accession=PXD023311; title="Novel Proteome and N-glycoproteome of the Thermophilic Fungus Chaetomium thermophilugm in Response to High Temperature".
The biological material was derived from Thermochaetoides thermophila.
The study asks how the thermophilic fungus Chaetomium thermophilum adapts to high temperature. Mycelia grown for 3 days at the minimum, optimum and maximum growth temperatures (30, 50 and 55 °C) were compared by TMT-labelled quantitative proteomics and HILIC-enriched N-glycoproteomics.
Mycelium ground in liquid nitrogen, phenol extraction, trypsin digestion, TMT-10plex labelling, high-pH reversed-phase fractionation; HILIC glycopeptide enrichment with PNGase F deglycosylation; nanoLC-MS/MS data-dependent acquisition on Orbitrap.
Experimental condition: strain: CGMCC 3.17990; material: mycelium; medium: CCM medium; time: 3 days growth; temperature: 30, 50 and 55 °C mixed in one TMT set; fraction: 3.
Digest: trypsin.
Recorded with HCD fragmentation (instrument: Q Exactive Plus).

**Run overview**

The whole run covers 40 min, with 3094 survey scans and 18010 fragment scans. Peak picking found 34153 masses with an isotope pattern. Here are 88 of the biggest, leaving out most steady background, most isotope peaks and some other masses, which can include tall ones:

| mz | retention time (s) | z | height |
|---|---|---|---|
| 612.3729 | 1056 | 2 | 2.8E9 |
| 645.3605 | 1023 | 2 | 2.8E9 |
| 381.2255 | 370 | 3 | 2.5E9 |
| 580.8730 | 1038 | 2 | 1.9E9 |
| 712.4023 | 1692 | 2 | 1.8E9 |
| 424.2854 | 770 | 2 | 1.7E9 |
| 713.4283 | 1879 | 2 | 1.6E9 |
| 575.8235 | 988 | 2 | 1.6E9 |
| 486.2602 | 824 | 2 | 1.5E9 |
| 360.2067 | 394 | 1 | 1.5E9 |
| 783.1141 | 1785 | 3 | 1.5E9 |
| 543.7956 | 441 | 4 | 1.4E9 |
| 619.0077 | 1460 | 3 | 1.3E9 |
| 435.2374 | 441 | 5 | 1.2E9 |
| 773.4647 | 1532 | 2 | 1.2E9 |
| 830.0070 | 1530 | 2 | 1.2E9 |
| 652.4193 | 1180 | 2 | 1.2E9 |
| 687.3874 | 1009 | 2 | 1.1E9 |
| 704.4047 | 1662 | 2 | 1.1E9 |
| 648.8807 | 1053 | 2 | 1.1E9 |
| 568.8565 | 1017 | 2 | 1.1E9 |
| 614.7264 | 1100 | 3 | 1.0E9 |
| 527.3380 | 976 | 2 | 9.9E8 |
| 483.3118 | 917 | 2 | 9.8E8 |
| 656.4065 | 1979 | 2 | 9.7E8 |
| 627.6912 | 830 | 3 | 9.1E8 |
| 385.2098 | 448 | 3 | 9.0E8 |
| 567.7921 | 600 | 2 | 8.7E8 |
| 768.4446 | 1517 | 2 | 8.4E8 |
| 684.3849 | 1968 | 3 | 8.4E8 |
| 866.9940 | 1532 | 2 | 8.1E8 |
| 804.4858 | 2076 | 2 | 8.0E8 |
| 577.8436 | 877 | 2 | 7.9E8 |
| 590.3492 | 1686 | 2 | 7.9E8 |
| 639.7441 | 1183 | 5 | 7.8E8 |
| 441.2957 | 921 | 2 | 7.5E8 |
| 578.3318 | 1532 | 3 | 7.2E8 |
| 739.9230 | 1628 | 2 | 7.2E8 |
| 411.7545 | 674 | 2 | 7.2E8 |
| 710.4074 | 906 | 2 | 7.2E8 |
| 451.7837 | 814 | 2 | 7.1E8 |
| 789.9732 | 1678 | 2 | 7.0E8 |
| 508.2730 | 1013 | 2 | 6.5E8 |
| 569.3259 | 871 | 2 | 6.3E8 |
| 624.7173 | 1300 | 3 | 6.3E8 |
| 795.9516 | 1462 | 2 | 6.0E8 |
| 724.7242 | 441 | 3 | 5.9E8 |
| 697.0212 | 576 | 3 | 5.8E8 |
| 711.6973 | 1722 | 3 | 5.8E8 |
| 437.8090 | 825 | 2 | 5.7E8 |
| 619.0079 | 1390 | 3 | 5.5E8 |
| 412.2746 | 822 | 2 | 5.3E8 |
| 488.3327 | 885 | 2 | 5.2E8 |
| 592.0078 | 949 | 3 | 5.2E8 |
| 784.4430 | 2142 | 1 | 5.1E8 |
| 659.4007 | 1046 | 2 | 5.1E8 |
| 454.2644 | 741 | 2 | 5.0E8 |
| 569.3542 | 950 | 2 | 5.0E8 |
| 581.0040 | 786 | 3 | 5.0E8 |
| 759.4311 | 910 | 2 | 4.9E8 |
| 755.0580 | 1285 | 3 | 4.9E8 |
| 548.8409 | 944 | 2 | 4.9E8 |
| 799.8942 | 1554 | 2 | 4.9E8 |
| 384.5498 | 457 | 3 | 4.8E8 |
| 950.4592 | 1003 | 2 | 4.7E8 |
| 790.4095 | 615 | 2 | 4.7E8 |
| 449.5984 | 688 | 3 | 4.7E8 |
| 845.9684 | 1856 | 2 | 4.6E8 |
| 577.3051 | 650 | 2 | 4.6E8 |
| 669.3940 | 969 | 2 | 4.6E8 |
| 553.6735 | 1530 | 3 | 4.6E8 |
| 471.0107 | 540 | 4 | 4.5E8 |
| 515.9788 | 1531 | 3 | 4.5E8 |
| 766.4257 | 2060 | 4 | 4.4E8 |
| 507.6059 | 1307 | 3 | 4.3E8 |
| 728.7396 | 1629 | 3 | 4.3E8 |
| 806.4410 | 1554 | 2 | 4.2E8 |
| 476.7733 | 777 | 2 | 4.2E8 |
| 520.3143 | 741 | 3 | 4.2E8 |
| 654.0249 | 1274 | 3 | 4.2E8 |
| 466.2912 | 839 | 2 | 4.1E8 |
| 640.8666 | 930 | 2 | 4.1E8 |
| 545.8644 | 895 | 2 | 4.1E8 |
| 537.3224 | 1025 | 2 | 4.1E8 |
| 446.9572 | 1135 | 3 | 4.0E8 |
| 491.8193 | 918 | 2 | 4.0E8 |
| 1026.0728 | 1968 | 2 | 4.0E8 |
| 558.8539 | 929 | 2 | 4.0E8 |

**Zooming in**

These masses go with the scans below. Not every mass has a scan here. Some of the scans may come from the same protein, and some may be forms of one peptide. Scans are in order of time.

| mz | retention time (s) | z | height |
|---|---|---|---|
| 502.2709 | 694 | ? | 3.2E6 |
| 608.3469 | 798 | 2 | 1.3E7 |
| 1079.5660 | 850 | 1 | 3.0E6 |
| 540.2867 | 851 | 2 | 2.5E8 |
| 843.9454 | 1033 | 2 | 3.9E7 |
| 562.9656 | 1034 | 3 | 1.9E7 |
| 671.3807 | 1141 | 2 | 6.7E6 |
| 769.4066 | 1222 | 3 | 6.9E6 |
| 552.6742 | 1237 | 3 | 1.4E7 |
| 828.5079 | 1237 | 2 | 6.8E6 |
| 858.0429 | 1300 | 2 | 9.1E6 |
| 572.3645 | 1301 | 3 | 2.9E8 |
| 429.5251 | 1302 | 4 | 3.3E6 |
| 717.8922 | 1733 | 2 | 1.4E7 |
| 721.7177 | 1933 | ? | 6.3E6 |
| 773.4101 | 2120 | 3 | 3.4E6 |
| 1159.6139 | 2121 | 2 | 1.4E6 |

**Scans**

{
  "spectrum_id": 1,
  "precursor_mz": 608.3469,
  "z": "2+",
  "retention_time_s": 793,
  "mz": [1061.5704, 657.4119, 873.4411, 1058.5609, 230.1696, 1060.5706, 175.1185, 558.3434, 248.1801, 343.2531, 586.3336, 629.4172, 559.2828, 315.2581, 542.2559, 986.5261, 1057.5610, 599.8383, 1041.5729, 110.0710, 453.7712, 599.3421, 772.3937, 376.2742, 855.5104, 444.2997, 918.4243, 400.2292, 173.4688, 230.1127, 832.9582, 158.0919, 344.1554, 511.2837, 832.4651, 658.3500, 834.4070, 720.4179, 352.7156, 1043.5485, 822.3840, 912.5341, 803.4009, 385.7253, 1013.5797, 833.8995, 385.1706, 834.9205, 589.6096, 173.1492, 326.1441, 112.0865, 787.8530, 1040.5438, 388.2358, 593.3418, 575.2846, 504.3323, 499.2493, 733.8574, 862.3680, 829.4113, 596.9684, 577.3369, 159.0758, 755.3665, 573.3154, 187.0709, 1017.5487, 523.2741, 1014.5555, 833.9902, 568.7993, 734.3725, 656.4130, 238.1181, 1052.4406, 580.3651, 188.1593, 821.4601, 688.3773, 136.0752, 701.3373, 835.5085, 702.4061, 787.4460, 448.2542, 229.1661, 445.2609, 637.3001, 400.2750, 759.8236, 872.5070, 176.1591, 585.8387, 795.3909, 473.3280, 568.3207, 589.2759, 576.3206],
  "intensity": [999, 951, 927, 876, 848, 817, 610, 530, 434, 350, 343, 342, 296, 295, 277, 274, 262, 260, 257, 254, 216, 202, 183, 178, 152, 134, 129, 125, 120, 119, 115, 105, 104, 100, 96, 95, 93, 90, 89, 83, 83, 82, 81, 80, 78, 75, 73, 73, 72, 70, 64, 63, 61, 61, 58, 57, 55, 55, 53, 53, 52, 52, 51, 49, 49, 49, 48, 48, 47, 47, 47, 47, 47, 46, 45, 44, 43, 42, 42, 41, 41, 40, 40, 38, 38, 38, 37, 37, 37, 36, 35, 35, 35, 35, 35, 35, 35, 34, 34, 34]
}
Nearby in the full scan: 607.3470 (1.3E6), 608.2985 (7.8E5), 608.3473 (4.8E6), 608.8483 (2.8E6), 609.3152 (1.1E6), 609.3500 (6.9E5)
Peaks accounted for:
y1+: 175.12
y5+: 559.28
y6+: 658.35
y7+: 772.39
y8+: 873.44
b1+: 343.25
b2+: 444.30
b3+: 558.34
b4+: 657.41
b6+: 855.51
b7+: 912.53
b8+: 1041.57
y1-NH3+: 158.09
y3-NH3+: 344.16
y5-NH3+: 542.26
y7-NH3+: 755.37
a1+: 315.26
a4+: 629.42
a8+: 1013.58
parent-H2O++: 599.34
parent-NH3++: 599.84
internal-PTGE: 385.17
immonium R-NH3: 112.09
whole tag: 230.17
Top candidate: [TMT6plex]-ITNVPTGER, almost certain
Source protein: chitin synthase (CTHT_0030070, G0S3N9, Chaetomium thermophilum)

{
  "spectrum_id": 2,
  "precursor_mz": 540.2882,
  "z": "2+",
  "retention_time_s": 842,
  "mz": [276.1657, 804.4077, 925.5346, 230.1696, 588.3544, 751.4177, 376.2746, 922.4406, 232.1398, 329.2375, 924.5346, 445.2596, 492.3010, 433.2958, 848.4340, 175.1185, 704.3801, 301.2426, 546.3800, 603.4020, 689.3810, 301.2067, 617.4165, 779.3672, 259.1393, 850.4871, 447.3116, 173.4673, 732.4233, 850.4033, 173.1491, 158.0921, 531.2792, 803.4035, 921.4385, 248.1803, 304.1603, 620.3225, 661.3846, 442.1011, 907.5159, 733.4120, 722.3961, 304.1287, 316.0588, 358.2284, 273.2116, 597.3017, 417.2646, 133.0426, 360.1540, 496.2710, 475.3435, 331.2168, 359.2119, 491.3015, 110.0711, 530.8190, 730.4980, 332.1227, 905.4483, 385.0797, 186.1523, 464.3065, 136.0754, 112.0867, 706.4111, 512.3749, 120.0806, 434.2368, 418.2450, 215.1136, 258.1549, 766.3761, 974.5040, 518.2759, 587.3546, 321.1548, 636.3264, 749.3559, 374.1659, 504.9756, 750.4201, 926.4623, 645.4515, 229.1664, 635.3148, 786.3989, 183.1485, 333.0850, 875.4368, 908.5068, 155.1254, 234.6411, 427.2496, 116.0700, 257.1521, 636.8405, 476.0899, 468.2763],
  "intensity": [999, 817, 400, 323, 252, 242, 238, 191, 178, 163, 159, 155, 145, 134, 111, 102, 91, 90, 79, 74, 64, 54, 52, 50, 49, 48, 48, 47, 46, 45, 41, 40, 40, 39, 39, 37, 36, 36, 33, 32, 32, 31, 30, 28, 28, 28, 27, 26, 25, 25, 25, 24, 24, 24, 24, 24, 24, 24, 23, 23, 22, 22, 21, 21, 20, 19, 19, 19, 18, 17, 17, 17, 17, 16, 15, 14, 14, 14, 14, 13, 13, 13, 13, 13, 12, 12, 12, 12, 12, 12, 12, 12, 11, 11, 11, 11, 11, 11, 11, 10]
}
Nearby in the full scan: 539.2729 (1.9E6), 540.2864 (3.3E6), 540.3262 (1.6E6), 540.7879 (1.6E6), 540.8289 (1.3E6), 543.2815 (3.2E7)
Peaks accounted for:
y1+: 175.12
y2+: 276.17
y5+: 635.31
y7+: 779.37
b1+: 301.21
b2+: 358.23
b3+: 445.26
b5+: 689.38
b6+: 804.41
b7+: 905.45
y1-NH3+: 158.09
y2-H2O+: 258.15
y2-NH3+: 259.14
y3-NH3+: 374.17
b3-H2O+: 427.25
b6-H2O+: 786.40
a1+: 273.21
a3+: 417.26
a5+: 661.38
parent-H2O++: 531.28
internal-PFD: 360.15
immonium R-NH3: 112.09
immonium F: 120.08
whole tag: 230.17
Top candidate: [TMT6plex]-AGSPFDTR, almost certain
Source protein: Hydrolase-like protein (CTHT_0049390, G0SB94, Chaetomium thermophilum)

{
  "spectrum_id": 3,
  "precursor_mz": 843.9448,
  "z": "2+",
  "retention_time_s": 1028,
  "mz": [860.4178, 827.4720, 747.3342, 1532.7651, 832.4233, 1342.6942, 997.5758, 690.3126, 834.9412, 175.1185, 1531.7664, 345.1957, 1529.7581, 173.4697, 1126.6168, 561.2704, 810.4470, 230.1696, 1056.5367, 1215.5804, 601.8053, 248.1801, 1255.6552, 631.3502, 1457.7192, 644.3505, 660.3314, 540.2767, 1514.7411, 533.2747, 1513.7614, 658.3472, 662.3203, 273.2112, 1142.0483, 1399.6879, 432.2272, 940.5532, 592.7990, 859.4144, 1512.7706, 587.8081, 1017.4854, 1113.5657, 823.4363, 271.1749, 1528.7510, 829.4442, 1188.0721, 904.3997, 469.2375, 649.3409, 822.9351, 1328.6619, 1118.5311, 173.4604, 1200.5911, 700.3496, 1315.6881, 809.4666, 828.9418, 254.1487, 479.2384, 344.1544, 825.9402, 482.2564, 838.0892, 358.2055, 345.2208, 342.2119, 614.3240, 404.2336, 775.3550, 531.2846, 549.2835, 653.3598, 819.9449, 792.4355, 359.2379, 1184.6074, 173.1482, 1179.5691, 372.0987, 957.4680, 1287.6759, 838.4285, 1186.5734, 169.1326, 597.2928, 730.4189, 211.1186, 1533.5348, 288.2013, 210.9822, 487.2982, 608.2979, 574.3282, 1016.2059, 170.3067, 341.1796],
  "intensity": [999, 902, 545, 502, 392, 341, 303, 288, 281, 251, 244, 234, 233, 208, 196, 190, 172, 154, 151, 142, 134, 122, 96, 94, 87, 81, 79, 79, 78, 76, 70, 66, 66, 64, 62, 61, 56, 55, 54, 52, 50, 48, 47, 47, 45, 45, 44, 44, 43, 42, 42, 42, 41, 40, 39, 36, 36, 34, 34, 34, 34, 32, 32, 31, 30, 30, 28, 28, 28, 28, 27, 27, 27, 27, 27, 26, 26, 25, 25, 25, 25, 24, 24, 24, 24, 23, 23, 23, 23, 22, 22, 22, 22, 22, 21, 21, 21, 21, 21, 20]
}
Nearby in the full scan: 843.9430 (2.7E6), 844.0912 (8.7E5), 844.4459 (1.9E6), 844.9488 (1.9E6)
Peaks accounted for:
y1+: 175.12
y2+: 288.20
y3+: 359.24
y4+: 487.30
y5+: 574.33
y6+: 631.35
y7+: 730.42
y8+: 827.47
y9+: 940.55
y10+: 997.58
y11+: 1126.62
y12+: 1255.66
y13+: 1342.69
b1+: 345.20
b2+: 432.23
b3+: 561.27
b4+: 690.31
b5+: 747.33
b6+: 860.42
b7+: 957.47
b8+: 1056.54
b9+: 1113.57
b10+: 1200.59
b12+: 1399.69
b13+: 1512.77
y2-NH3+: 271.17
y3-NH3+: 342.21
y6-NH3+: 614.32
y8-H2O+: 809.47
y8-NH3+: 810.45
a2+: 404.23
a3+: 533.27
a4+: 662.32
a6+: 832.42
parent-H2O++: 834.94
internal-PVG: 254.15
internal-PVGS: 341.18
internal-GSQA: 344.15
internal-PVGSQ: 469.24
internal-PVGSQA: 540.28
whole tag: 230.17
b13+ isotope: 1513.76
Top candidate: [TMT6plex]-DSEEGIPVGSQALR, almost certain
Source protein: Peptide hydrolase (CTHT_0037000, G0S7N9, Chaetomium thermophilum)

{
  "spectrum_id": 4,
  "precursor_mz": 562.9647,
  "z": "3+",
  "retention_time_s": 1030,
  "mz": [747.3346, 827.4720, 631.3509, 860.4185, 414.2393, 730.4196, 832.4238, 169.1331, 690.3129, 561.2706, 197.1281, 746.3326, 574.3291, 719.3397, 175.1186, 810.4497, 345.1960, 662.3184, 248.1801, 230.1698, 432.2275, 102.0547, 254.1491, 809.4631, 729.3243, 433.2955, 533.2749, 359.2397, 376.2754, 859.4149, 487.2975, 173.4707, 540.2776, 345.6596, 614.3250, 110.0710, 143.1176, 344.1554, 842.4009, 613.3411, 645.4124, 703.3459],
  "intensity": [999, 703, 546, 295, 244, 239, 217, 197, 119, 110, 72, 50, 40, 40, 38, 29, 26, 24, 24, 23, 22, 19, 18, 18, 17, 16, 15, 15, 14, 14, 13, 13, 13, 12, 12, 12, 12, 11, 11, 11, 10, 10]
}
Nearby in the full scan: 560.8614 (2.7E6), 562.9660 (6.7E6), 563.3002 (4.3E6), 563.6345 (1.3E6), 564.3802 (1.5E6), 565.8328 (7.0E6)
The same neutral mass as scan 3, at another charge and at about the same time. Recurring here: scan 3's b6+, y1+, y3+, y4+, y5+, y6+, y7+ and y8+.
Peaks accounted for:
y1+: 175.12
y3+: 359.24
y4+: 487.30
y5+: 574.33
y6+: 631.35
y7+: 730.42
y8+: 827.47
y8++: 414.24
b1+: 345.20
b2+: 432.23
b3+: 561.27
b4+: 690.31
b5+: 747.33
b6+: 860.42
y6-H2O+: 613.34
y6-NH3+: 614.33
y8-H2O+: 809.46
y8-NH3+: 810.45
b5-H2O+: 729.32
b6-H2O+: 842.40
a3+: 533.27
a4+: 662.32
a5+: 719.34
a6+: 832.42
internal-PV-CO: 169.13
internal-PV: 197.13
internal-PVG: 254.15
internal-GSQA: 344.16
internal-PVGSQA: 540.28
immonium E: 102.05
whole tag: 230.17
Top candidate: [TMT6plex]-DSEEGIPVGSQALR, almost certain
Source protein: Peptide hydrolase (CTHT_0037000, G0S7N9, Chaetomium thermophilum)

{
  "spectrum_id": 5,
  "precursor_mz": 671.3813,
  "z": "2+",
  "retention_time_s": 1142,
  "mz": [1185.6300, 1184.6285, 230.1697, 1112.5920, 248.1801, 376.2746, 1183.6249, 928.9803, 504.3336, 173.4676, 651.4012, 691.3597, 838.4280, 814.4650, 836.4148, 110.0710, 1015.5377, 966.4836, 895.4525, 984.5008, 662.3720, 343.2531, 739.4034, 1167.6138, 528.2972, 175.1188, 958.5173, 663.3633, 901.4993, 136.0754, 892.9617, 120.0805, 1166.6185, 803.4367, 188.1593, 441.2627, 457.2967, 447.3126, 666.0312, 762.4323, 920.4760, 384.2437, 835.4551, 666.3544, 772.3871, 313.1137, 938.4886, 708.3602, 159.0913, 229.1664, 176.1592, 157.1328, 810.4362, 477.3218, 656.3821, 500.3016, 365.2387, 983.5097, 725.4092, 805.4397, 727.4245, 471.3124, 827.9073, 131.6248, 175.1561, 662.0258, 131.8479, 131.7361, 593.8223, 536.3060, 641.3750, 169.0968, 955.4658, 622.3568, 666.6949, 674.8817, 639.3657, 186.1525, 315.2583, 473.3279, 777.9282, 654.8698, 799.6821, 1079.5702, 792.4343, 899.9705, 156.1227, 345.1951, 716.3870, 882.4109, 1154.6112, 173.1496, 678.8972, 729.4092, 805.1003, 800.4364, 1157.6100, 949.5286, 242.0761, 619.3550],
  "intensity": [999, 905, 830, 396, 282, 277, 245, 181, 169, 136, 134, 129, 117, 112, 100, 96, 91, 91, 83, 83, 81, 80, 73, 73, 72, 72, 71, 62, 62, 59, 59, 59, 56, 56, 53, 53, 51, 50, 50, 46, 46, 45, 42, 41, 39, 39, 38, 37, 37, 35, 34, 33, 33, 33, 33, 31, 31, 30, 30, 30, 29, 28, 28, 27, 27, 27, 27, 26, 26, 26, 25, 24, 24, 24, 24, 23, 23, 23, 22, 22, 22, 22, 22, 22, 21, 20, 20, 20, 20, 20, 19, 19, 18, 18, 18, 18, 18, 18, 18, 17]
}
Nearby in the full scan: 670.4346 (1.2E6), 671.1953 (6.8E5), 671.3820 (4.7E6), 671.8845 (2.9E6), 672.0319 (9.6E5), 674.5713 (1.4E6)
Peaks accounted for:
y1+: 376.27
y2+: 447.31
y3+: 504.33
y4+: 651.40
y5+: 814.47
y6+: 901.50
y7+: 958.52
y8+: 1015.54
b2+: 384.24
b3+: 441.26
b4+: 528.30
b5+: 691.36
b6+: 838.43
b7+: 895.45
b8+: 966.48
a4+: 500.30
a5+: 663.36
a6+: 810.44
a8+: 938.49
parent-H2O++: 662.37
immonium F: 120.08
immonium Y: 136.08
whole tag: 230.17
Top candidate: [TMT6plex]-PGGSYFGAK[TMT6plex], almost certain
Source protein: Hydrolase-like protein (CTHT_0049390, G0SB94, Chaetomium thermophilum)

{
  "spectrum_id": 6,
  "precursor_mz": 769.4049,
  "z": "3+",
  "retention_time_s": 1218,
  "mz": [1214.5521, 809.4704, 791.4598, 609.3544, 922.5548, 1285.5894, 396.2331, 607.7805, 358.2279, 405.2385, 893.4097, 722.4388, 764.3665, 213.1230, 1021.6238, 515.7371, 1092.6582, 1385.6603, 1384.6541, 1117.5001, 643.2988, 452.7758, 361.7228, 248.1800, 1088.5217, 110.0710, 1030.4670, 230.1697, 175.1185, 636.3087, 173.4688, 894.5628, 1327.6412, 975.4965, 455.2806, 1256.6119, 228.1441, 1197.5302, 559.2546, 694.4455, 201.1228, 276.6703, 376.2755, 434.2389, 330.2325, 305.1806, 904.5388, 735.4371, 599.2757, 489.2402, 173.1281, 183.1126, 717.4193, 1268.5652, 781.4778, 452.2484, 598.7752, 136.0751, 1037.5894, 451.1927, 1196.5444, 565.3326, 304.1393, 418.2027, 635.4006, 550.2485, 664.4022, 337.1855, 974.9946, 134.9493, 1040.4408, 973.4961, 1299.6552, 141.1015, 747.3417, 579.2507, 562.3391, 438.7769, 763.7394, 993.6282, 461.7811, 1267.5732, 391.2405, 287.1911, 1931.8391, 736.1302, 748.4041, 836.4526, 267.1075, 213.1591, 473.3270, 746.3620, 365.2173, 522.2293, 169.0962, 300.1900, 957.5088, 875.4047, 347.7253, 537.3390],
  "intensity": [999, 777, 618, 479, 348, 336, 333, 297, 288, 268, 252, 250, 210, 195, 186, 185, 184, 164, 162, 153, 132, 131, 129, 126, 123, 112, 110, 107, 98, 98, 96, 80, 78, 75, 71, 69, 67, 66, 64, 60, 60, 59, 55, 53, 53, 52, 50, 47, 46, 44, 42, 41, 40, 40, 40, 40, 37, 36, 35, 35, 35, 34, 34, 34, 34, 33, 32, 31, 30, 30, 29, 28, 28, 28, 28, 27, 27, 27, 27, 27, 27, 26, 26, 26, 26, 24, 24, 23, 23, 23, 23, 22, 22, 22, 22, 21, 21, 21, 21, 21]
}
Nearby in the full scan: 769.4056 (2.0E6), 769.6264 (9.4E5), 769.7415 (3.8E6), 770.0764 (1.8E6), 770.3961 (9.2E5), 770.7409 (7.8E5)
Peaks accounted for:
y1+: 175.12
y3+: 418.20
y4+: 489.24
y5+: 636.31
y6+: 764.37
y7+: 893.41
y8+: 1030.47
y8++: 515.74
y9+: 1117.50
y9++: 559.25
y10+: 1214.55
y10++: 607.78
y11+: 1285.59
y11++: 643.30
y12+: 1384.65
y18++: 974.99
b1+: 287.19
b2+: 358.23
b3+: 455.28
b5+: 609.35
b6+: 722.44
b7+: 809.47
b8+: 922.55
b9+: 1021.62
b10+: 1092.66
y6-H2O+: 746.36
y6-NH3+: 747.34
y7-H2O+: 875.40
y9-H2O++: 550.25
y10-H2O+: 1196.54
y10-NH3+: 1197.53
y10-H2O++: 598.78
y11-H2O+: 1267.57
y11-NH3+: 1268.57
b7-H2O+: 791.46
b8-H2O+: 904.54
a2+: 330.23
a6+: 694.45
a7+: 781.48
a8+: 894.56
a9+: 993.63
internal-AP-CO: 141.10
internal-AP: 169.10
internal-LS-CO: 173.13
internal-LS-H2O: 183.11
internal-LS: 201.12
internal-IV: 213.16
internal-HE: 267.11
internal-SIV: 300.19
internal-PPGL: 365.22
internal-PSHE: 451.19
internal-PPGLS: 452.25
internal-PPGLSI: 565.33
internal-PSHEQ: 579.25
immonium H: 110.07
whole tag: 230.17
y10-H2O++ isotope: 599.28
y12+ isotope: 1385.66
Top candidate: [TMT6plex]-GAPPGLSIVAPSHEQFANER, almost certain
Source protein: Uncharacterized protein (CTHT_0023170, G0S4Q6, Chaetomium thermophilum)

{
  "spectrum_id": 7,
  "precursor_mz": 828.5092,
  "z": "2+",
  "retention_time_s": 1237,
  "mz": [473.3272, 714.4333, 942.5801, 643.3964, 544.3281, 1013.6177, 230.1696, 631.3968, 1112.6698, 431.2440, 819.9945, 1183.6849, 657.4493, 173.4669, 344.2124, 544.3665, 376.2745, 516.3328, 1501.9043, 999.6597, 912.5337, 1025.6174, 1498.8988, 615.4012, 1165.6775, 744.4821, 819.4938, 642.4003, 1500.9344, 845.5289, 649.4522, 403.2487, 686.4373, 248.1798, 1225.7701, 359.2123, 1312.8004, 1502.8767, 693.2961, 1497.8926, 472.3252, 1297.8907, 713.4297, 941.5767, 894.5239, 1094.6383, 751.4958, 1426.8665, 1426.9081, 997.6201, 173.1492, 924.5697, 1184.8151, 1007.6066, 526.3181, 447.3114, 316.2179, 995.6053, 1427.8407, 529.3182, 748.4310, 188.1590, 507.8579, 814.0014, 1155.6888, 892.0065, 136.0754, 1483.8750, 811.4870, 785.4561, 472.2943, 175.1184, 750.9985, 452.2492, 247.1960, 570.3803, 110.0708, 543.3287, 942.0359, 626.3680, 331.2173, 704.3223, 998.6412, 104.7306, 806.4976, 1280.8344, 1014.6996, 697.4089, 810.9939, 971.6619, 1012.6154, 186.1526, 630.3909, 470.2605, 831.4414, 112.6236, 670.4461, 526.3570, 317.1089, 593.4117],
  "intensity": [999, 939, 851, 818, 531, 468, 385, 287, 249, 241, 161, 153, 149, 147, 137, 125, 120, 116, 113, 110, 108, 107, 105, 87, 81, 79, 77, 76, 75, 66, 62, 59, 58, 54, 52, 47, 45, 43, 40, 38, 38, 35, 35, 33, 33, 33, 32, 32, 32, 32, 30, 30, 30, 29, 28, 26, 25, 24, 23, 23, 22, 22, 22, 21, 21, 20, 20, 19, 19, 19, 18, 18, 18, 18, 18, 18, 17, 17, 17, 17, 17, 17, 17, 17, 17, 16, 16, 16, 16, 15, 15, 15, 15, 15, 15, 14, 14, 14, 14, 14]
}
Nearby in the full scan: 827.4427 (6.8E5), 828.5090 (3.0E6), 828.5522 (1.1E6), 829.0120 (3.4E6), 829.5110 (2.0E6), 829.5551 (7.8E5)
Peaks accounted for:
y1+: 376.27
y2+: 473.33
y3+: 544.37
y4+: 631.40
y5+: 744.48
y6+: 845.53
y7+: 942.58
y8+: 1013.62
y10+: 1225.77
y11+: 1312.80
b1+: 344.21
b2+: 431.24
b3+: 544.33
b4+: 643.40
b5+: 714.43
b6+: 811.49
b7+: 912.53
b8+: 1025.62
b10+: 1183.68
y3-H2O+: 526.36
y7-H2O+: 924.57
y8-H2O+: 995.61
b3-H2O+: 526.32
b4-NH3+: 626.37
b5-NH3+: 697.41
b7-H2O+: 894.52
b8-H2O+: 1007.61
b9-H2O+: 1094.64
b10-H2O+: 1165.68
a1+: 316.22
a2+: 403.25
a3+: 516.33
a4+: 615.40
a5+: 686.44
a8+: 997.62
a10+: 1155.69
parent-H2O++: 819.49
parent-NH3++: 819.99
internal-PTISA: 470.26
whole tag: 230.17
Top candidate: [TMT6plex]-NSLVAPTISAPK[TMT6plex], almost certain
Source protein: RNA-binding protein VTS1 (CTHT_0027430, G0S749, Chaetomium thermophilum)
Likely interfering peptide: [TMT6plex]-ELGIK[TMT6plex]PLAK[TMT6plex]/2 at m/z 828.55, with y2+ 447.31, b2+ 472.29, b3+ 529.32, b4+ 642.40, y4+ 657.45, b5+ 999.66, y5+ 1014.70, y7+ 1184.82, b8+ 1280.83, y8+ 1297.89

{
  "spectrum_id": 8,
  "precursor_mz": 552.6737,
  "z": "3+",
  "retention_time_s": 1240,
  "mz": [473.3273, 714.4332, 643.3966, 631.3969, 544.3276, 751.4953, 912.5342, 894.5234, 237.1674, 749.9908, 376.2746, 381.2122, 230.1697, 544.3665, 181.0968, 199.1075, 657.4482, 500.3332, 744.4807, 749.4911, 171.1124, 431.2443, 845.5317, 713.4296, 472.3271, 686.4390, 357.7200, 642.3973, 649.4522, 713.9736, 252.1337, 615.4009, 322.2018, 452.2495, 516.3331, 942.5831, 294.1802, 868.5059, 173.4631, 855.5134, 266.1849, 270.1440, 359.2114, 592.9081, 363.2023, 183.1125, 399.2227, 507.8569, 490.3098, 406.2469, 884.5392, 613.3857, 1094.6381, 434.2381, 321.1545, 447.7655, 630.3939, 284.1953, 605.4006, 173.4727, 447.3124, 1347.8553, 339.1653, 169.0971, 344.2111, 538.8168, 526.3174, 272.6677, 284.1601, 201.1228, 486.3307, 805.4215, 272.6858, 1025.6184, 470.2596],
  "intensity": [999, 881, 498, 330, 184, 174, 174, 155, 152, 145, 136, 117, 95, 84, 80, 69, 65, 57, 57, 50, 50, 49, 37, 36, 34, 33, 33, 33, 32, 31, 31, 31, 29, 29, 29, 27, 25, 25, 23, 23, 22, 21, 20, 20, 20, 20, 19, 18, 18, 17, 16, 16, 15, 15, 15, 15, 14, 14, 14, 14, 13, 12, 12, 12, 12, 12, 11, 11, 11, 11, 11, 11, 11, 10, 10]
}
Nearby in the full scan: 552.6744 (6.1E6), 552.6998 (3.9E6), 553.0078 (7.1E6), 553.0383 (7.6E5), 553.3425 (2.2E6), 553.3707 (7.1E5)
Same neutral mass as scan 7, at another charge and at about the same time. The peaks in common include that scan's b8+, y1+, y2+, y3+, y4+, y5+, y6+ and y7+.
Peaks accounted for:
y1+: 376.27
y2+: 473.33
y2++: 237.17
y3+: 544.37
y3++: 272.69
y4+: 631.40
y5+: 744.48
y6+: 845.53
y7+: 942.58
y10++: 613.39
b1+: 344.21
b2+: 431.24
b3+: 544.33
b4+: 643.40
b5+: 714.43
b7+: 912.53
b8+: 1025.62
b3-H2O+: 526.32
b7-H2O+: 894.52
b9-H2O+: 1094.64
a3+: 516.33
a4+: 615.40
a5+: 686.44
a7+: 884.54
internal-AP: 169.10
internal-VA: 171.11
internal-PT-H2O: 181.10
internal-SL-H2O: 183.11
internal-PT: 199.11
internal-SL: 201.12
internal-APT-H2O: 252.13
internal-APT: 270.14
internal-LVA: 284.20
internal-PTIS: 399.22
internal-PTISA: 470.26
whole tag: 230.17
Top candidate: [TMT6plex]-NSLVAPTISAPK[TMT6plex], almost certain
Source protein: RNA-binding protein VTS1 (CTHT_0027430, G0S749, Chaetomium thermophilum)

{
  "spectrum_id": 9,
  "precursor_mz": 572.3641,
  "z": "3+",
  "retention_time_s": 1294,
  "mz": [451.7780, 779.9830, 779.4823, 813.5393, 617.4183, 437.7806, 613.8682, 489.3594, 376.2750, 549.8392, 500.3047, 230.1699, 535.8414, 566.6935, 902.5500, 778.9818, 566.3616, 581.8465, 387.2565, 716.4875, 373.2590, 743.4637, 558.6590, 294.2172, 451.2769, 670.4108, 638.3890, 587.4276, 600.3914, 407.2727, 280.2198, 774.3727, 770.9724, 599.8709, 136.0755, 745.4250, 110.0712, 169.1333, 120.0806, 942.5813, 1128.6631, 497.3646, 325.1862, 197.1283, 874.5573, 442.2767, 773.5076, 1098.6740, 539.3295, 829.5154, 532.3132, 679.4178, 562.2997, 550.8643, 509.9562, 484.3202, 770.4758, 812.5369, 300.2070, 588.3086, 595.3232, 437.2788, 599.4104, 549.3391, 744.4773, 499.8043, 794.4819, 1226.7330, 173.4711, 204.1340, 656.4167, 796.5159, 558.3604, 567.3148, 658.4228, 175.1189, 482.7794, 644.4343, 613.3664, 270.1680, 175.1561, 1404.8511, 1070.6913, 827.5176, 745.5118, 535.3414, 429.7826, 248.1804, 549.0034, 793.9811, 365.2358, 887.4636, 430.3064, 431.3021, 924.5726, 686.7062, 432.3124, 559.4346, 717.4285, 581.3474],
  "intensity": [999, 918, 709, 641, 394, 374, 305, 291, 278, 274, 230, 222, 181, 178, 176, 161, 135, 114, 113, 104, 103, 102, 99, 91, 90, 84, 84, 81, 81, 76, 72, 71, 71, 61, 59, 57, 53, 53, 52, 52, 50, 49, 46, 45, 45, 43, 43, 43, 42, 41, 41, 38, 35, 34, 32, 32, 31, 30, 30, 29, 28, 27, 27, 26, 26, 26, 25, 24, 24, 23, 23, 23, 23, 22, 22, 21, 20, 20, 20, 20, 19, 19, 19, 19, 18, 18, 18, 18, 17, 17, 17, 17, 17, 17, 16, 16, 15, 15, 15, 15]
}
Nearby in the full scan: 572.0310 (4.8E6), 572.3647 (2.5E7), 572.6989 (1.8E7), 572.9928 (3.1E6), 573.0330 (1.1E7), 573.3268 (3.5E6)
Peaks accounted for:
y1+: 376.28
y2+: 489.36
y3+: 617.42
y4+: 716.49
y5+: 813.54
y5++: 407.27
y6+: 942.58
y7+: 1128.66
b1+: 587.43
b1++: 294.22
b2+: 773.51
b2++: 387.26
b3+: 902.55
b3++: 451.78
b4++: 500.30
b5+: 1098.67
b5++: 549.84
b6+: 1226.73
b6++: 613.87
b7++: 670.41
y3-H2O+: 599.41
y3-NH3+: 600.39
y5-NH3+: 796.52
y6-H2O+: 924.57
a1+: 559.43
a2+: 745.51
a3+: 874.56
parent-H2O+++: 566.36
parent-NH3+++: 566.69
internal-PV-CO: 169.13
internal-PV: 197.13
internal-PVQ: 325.19
whole tag: 230.17
Top candidate: [TMT6plex]-K[TMT6plex]WEPVQLK[TMT6plex], almost certain
Source protein: Hydrolase-like protein (CTHT_0049390, G0SB94, Chaetomium thermophilum)

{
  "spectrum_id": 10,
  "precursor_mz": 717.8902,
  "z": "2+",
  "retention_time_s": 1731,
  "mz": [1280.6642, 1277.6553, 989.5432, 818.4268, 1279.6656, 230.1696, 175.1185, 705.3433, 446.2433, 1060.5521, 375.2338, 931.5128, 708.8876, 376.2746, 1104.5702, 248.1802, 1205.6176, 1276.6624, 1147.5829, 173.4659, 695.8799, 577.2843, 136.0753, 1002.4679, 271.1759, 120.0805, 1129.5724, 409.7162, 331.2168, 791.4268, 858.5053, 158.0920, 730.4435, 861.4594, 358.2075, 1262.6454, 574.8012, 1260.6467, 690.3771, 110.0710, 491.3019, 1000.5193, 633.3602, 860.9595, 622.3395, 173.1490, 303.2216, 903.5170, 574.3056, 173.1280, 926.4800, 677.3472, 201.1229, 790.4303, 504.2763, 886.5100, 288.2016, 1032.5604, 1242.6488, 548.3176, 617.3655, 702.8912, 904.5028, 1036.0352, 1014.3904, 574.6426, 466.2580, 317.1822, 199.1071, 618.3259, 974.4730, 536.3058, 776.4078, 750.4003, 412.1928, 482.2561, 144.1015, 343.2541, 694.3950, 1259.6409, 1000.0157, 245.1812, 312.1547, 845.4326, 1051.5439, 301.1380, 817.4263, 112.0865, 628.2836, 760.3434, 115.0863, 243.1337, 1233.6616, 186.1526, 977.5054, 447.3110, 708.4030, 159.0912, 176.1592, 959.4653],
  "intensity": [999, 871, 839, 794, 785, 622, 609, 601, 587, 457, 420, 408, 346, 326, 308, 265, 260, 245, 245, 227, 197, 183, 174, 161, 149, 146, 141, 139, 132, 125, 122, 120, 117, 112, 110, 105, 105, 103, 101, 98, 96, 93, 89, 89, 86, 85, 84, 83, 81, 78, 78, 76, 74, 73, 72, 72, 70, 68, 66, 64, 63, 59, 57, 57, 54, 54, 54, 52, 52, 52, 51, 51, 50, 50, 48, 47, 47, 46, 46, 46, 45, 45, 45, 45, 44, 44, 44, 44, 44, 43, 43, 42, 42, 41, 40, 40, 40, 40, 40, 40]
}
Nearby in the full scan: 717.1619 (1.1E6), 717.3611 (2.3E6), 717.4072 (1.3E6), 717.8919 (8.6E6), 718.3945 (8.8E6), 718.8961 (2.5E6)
Peaks accounted for:
y1+: 175.12
y2+: 288.20
y3+: 375.23
y4+: 504.28
y5+: 617.37
y6+: 730.44
y7+: 858.51
y8+: 989.54
y9+: 1104.57
b1+: 331.22
b2+: 446.24
b3+: 577.28
b4+: 705.34
b5+: 818.43
b6+: 931.51
b7+: 1060.55
b8+: 1147.58
y1-NH3+: 158.09
y2-NH3+: 271.18
y3-NH3+: 358.21
b8-H2O+: 1129.57
b9-H2O+: 1242.65
a1+: 303.22
a4+: 677.35
a5+: 790.43
a6+: 903.52
a7+: 1032.56
parent-H2O++: 708.89
internal-SL-CO: 173.13
internal-SL: 201.12
internal-LE: 243.13
immonium R-NH3: 112.09
whole tag: 230.17
Top candidate: [TMT6plex]-TDMQLLESLR, almost certain
Source protein: chitin synthase (CTHT_0030070, G0S3N9, Chaetomium thermophilum)

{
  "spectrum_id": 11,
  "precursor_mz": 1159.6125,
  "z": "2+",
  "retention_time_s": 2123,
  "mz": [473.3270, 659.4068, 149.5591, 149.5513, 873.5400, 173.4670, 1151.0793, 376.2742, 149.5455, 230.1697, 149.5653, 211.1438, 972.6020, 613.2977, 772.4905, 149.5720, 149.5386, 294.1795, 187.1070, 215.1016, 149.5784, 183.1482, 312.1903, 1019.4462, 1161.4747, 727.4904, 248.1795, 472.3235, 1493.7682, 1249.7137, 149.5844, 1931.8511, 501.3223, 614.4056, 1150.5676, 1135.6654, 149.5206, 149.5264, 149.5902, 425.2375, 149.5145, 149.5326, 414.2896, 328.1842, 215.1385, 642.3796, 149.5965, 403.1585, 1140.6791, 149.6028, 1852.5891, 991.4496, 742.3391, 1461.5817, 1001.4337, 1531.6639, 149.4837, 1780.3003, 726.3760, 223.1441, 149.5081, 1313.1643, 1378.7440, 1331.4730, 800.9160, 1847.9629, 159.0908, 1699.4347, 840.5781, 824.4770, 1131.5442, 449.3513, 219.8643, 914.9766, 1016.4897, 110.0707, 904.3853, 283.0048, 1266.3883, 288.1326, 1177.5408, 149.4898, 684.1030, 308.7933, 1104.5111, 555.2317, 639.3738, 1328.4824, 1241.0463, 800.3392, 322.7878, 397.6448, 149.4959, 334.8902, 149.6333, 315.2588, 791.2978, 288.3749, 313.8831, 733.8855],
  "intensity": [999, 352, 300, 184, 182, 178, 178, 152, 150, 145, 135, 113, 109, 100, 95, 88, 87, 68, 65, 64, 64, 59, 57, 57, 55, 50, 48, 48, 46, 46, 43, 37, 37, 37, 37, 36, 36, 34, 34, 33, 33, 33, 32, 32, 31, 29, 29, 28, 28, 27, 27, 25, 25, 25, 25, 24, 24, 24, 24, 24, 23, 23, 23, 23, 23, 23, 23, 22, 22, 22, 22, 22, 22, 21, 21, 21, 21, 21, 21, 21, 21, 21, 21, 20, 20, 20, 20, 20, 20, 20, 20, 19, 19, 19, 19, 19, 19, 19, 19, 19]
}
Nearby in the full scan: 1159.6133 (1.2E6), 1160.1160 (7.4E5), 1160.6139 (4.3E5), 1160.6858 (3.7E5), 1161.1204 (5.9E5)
Peaks accounted for:
y1+: 376.27
y2+: 473.33
y3+: 659.41
y4+: 772.49
y5+: 873.54
y6+: 972.60
y7+: 1135.67
y8+: 1249.71
y9+: 1378.74
y10+: 1493.77
b2+: 215.10
b3+: 328.18
b4+: 425.24
b6+: 639.37
y3-NH3+: 642.38
a2+: 187.11
internal-PLT-H2O: 294.18
internal-PLT: 312.19
internal-TWD: 403.16
internal-PLTWD: 613.30
internal-PLTWDE: 742.34
immonium W: 159.09
whole tag: 230.17
Top candidate: DVLPLTWDENYVTLWPK[TMT6plex], almost certain
Source protein: Hydrolase-like protein (CTHT_0049390, G0SB94, Chaetomium thermophilum)

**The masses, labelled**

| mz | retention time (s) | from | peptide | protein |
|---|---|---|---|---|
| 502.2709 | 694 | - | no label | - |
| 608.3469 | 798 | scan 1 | [TMT6plex]-ITNVPTGER | chitin synthase (G0S3N9) |
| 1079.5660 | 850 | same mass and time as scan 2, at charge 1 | [TMT6plex]-AGSPFDTR | Hydrolase-like protein (G0SB94) |
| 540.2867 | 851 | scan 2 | [TMT6plex]-AGSPFDTR | Hydrolase-like protein (G0SB94) |
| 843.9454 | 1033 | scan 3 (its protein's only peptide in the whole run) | [TMT6plex]-DSEEGIPVGSQALR | Peptide hydrolase (G0S7N9) (rests on one peptide) |
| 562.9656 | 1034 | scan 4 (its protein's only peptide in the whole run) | [TMT6plex]-DSEEGIPVGSQALR | Peptide hydrolase (G0S7N9) (rests on one peptide) |
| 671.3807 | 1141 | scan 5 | [TMT6plex]-PGGSYFGAK[TMT6plex] | Hydrolase-like protein (G0SB94) |
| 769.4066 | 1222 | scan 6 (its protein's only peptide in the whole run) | [TMT6plex]-GAPPGLSIVAPSHEQFANER | Uncharacterized protein (G0S4Q6) (rests on one peptide) |
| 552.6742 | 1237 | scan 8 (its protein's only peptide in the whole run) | [TMT6plex]-NSLVAPTISAPK[TMT6plex] | RNA-binding protein VTS1 (G0S749) (rests on one peptide) |
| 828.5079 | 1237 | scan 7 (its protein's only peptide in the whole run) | [TMT6plex]-NSLVAPTISAPK[TMT6plex] | RNA-binding protein VTS1 (G0S749) (rests on one peptide) |
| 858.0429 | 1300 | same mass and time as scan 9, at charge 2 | [TMT6plex]-K[TMT6plex]WEPVQLK[TMT6plex] | Hydrolase-like protein (G0SB94) |
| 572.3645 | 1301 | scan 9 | [TMT6plex]-K[TMT6plex]WEPVQLK[TMT6plex] | Hydrolase-like protein (G0SB94) |
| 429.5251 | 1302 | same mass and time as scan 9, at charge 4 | [TMT6plex]-K[TMT6plex]WEPVQLK[TMT6plex] | Hydrolase-like protein (G0SB94) |
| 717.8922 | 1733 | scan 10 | [TMT6plex]-TDMQLLESLR | chitin synthase (G0S3N9) |
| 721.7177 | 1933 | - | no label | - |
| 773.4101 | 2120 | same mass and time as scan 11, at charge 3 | DVLPLTWDENYVTLWPK[TMT6plex] | Hydrolase-like protein (G0SB94) |
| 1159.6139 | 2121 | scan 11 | DVLPLTWDENYVTLWPK[TMT6plex] | Hydrolase-like protein (G0SB94) |

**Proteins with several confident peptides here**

- Scans 1 and 10: 2 peptides of chitin synthase (CTHT_0030070, G0S3N9, Chaetomium thermophilum). These scans cover residues 190-198 and 480-489 of its 1874 residues.
- Scans 2, 5, 9 and 11: 4 peptides of Hydrolase-like protein (CTHT_0049390, G0SB94, Chaetomium thermophilum). These scans cover residues 575-582, 665-673, 845-861 and 875-882 of its 897 residues.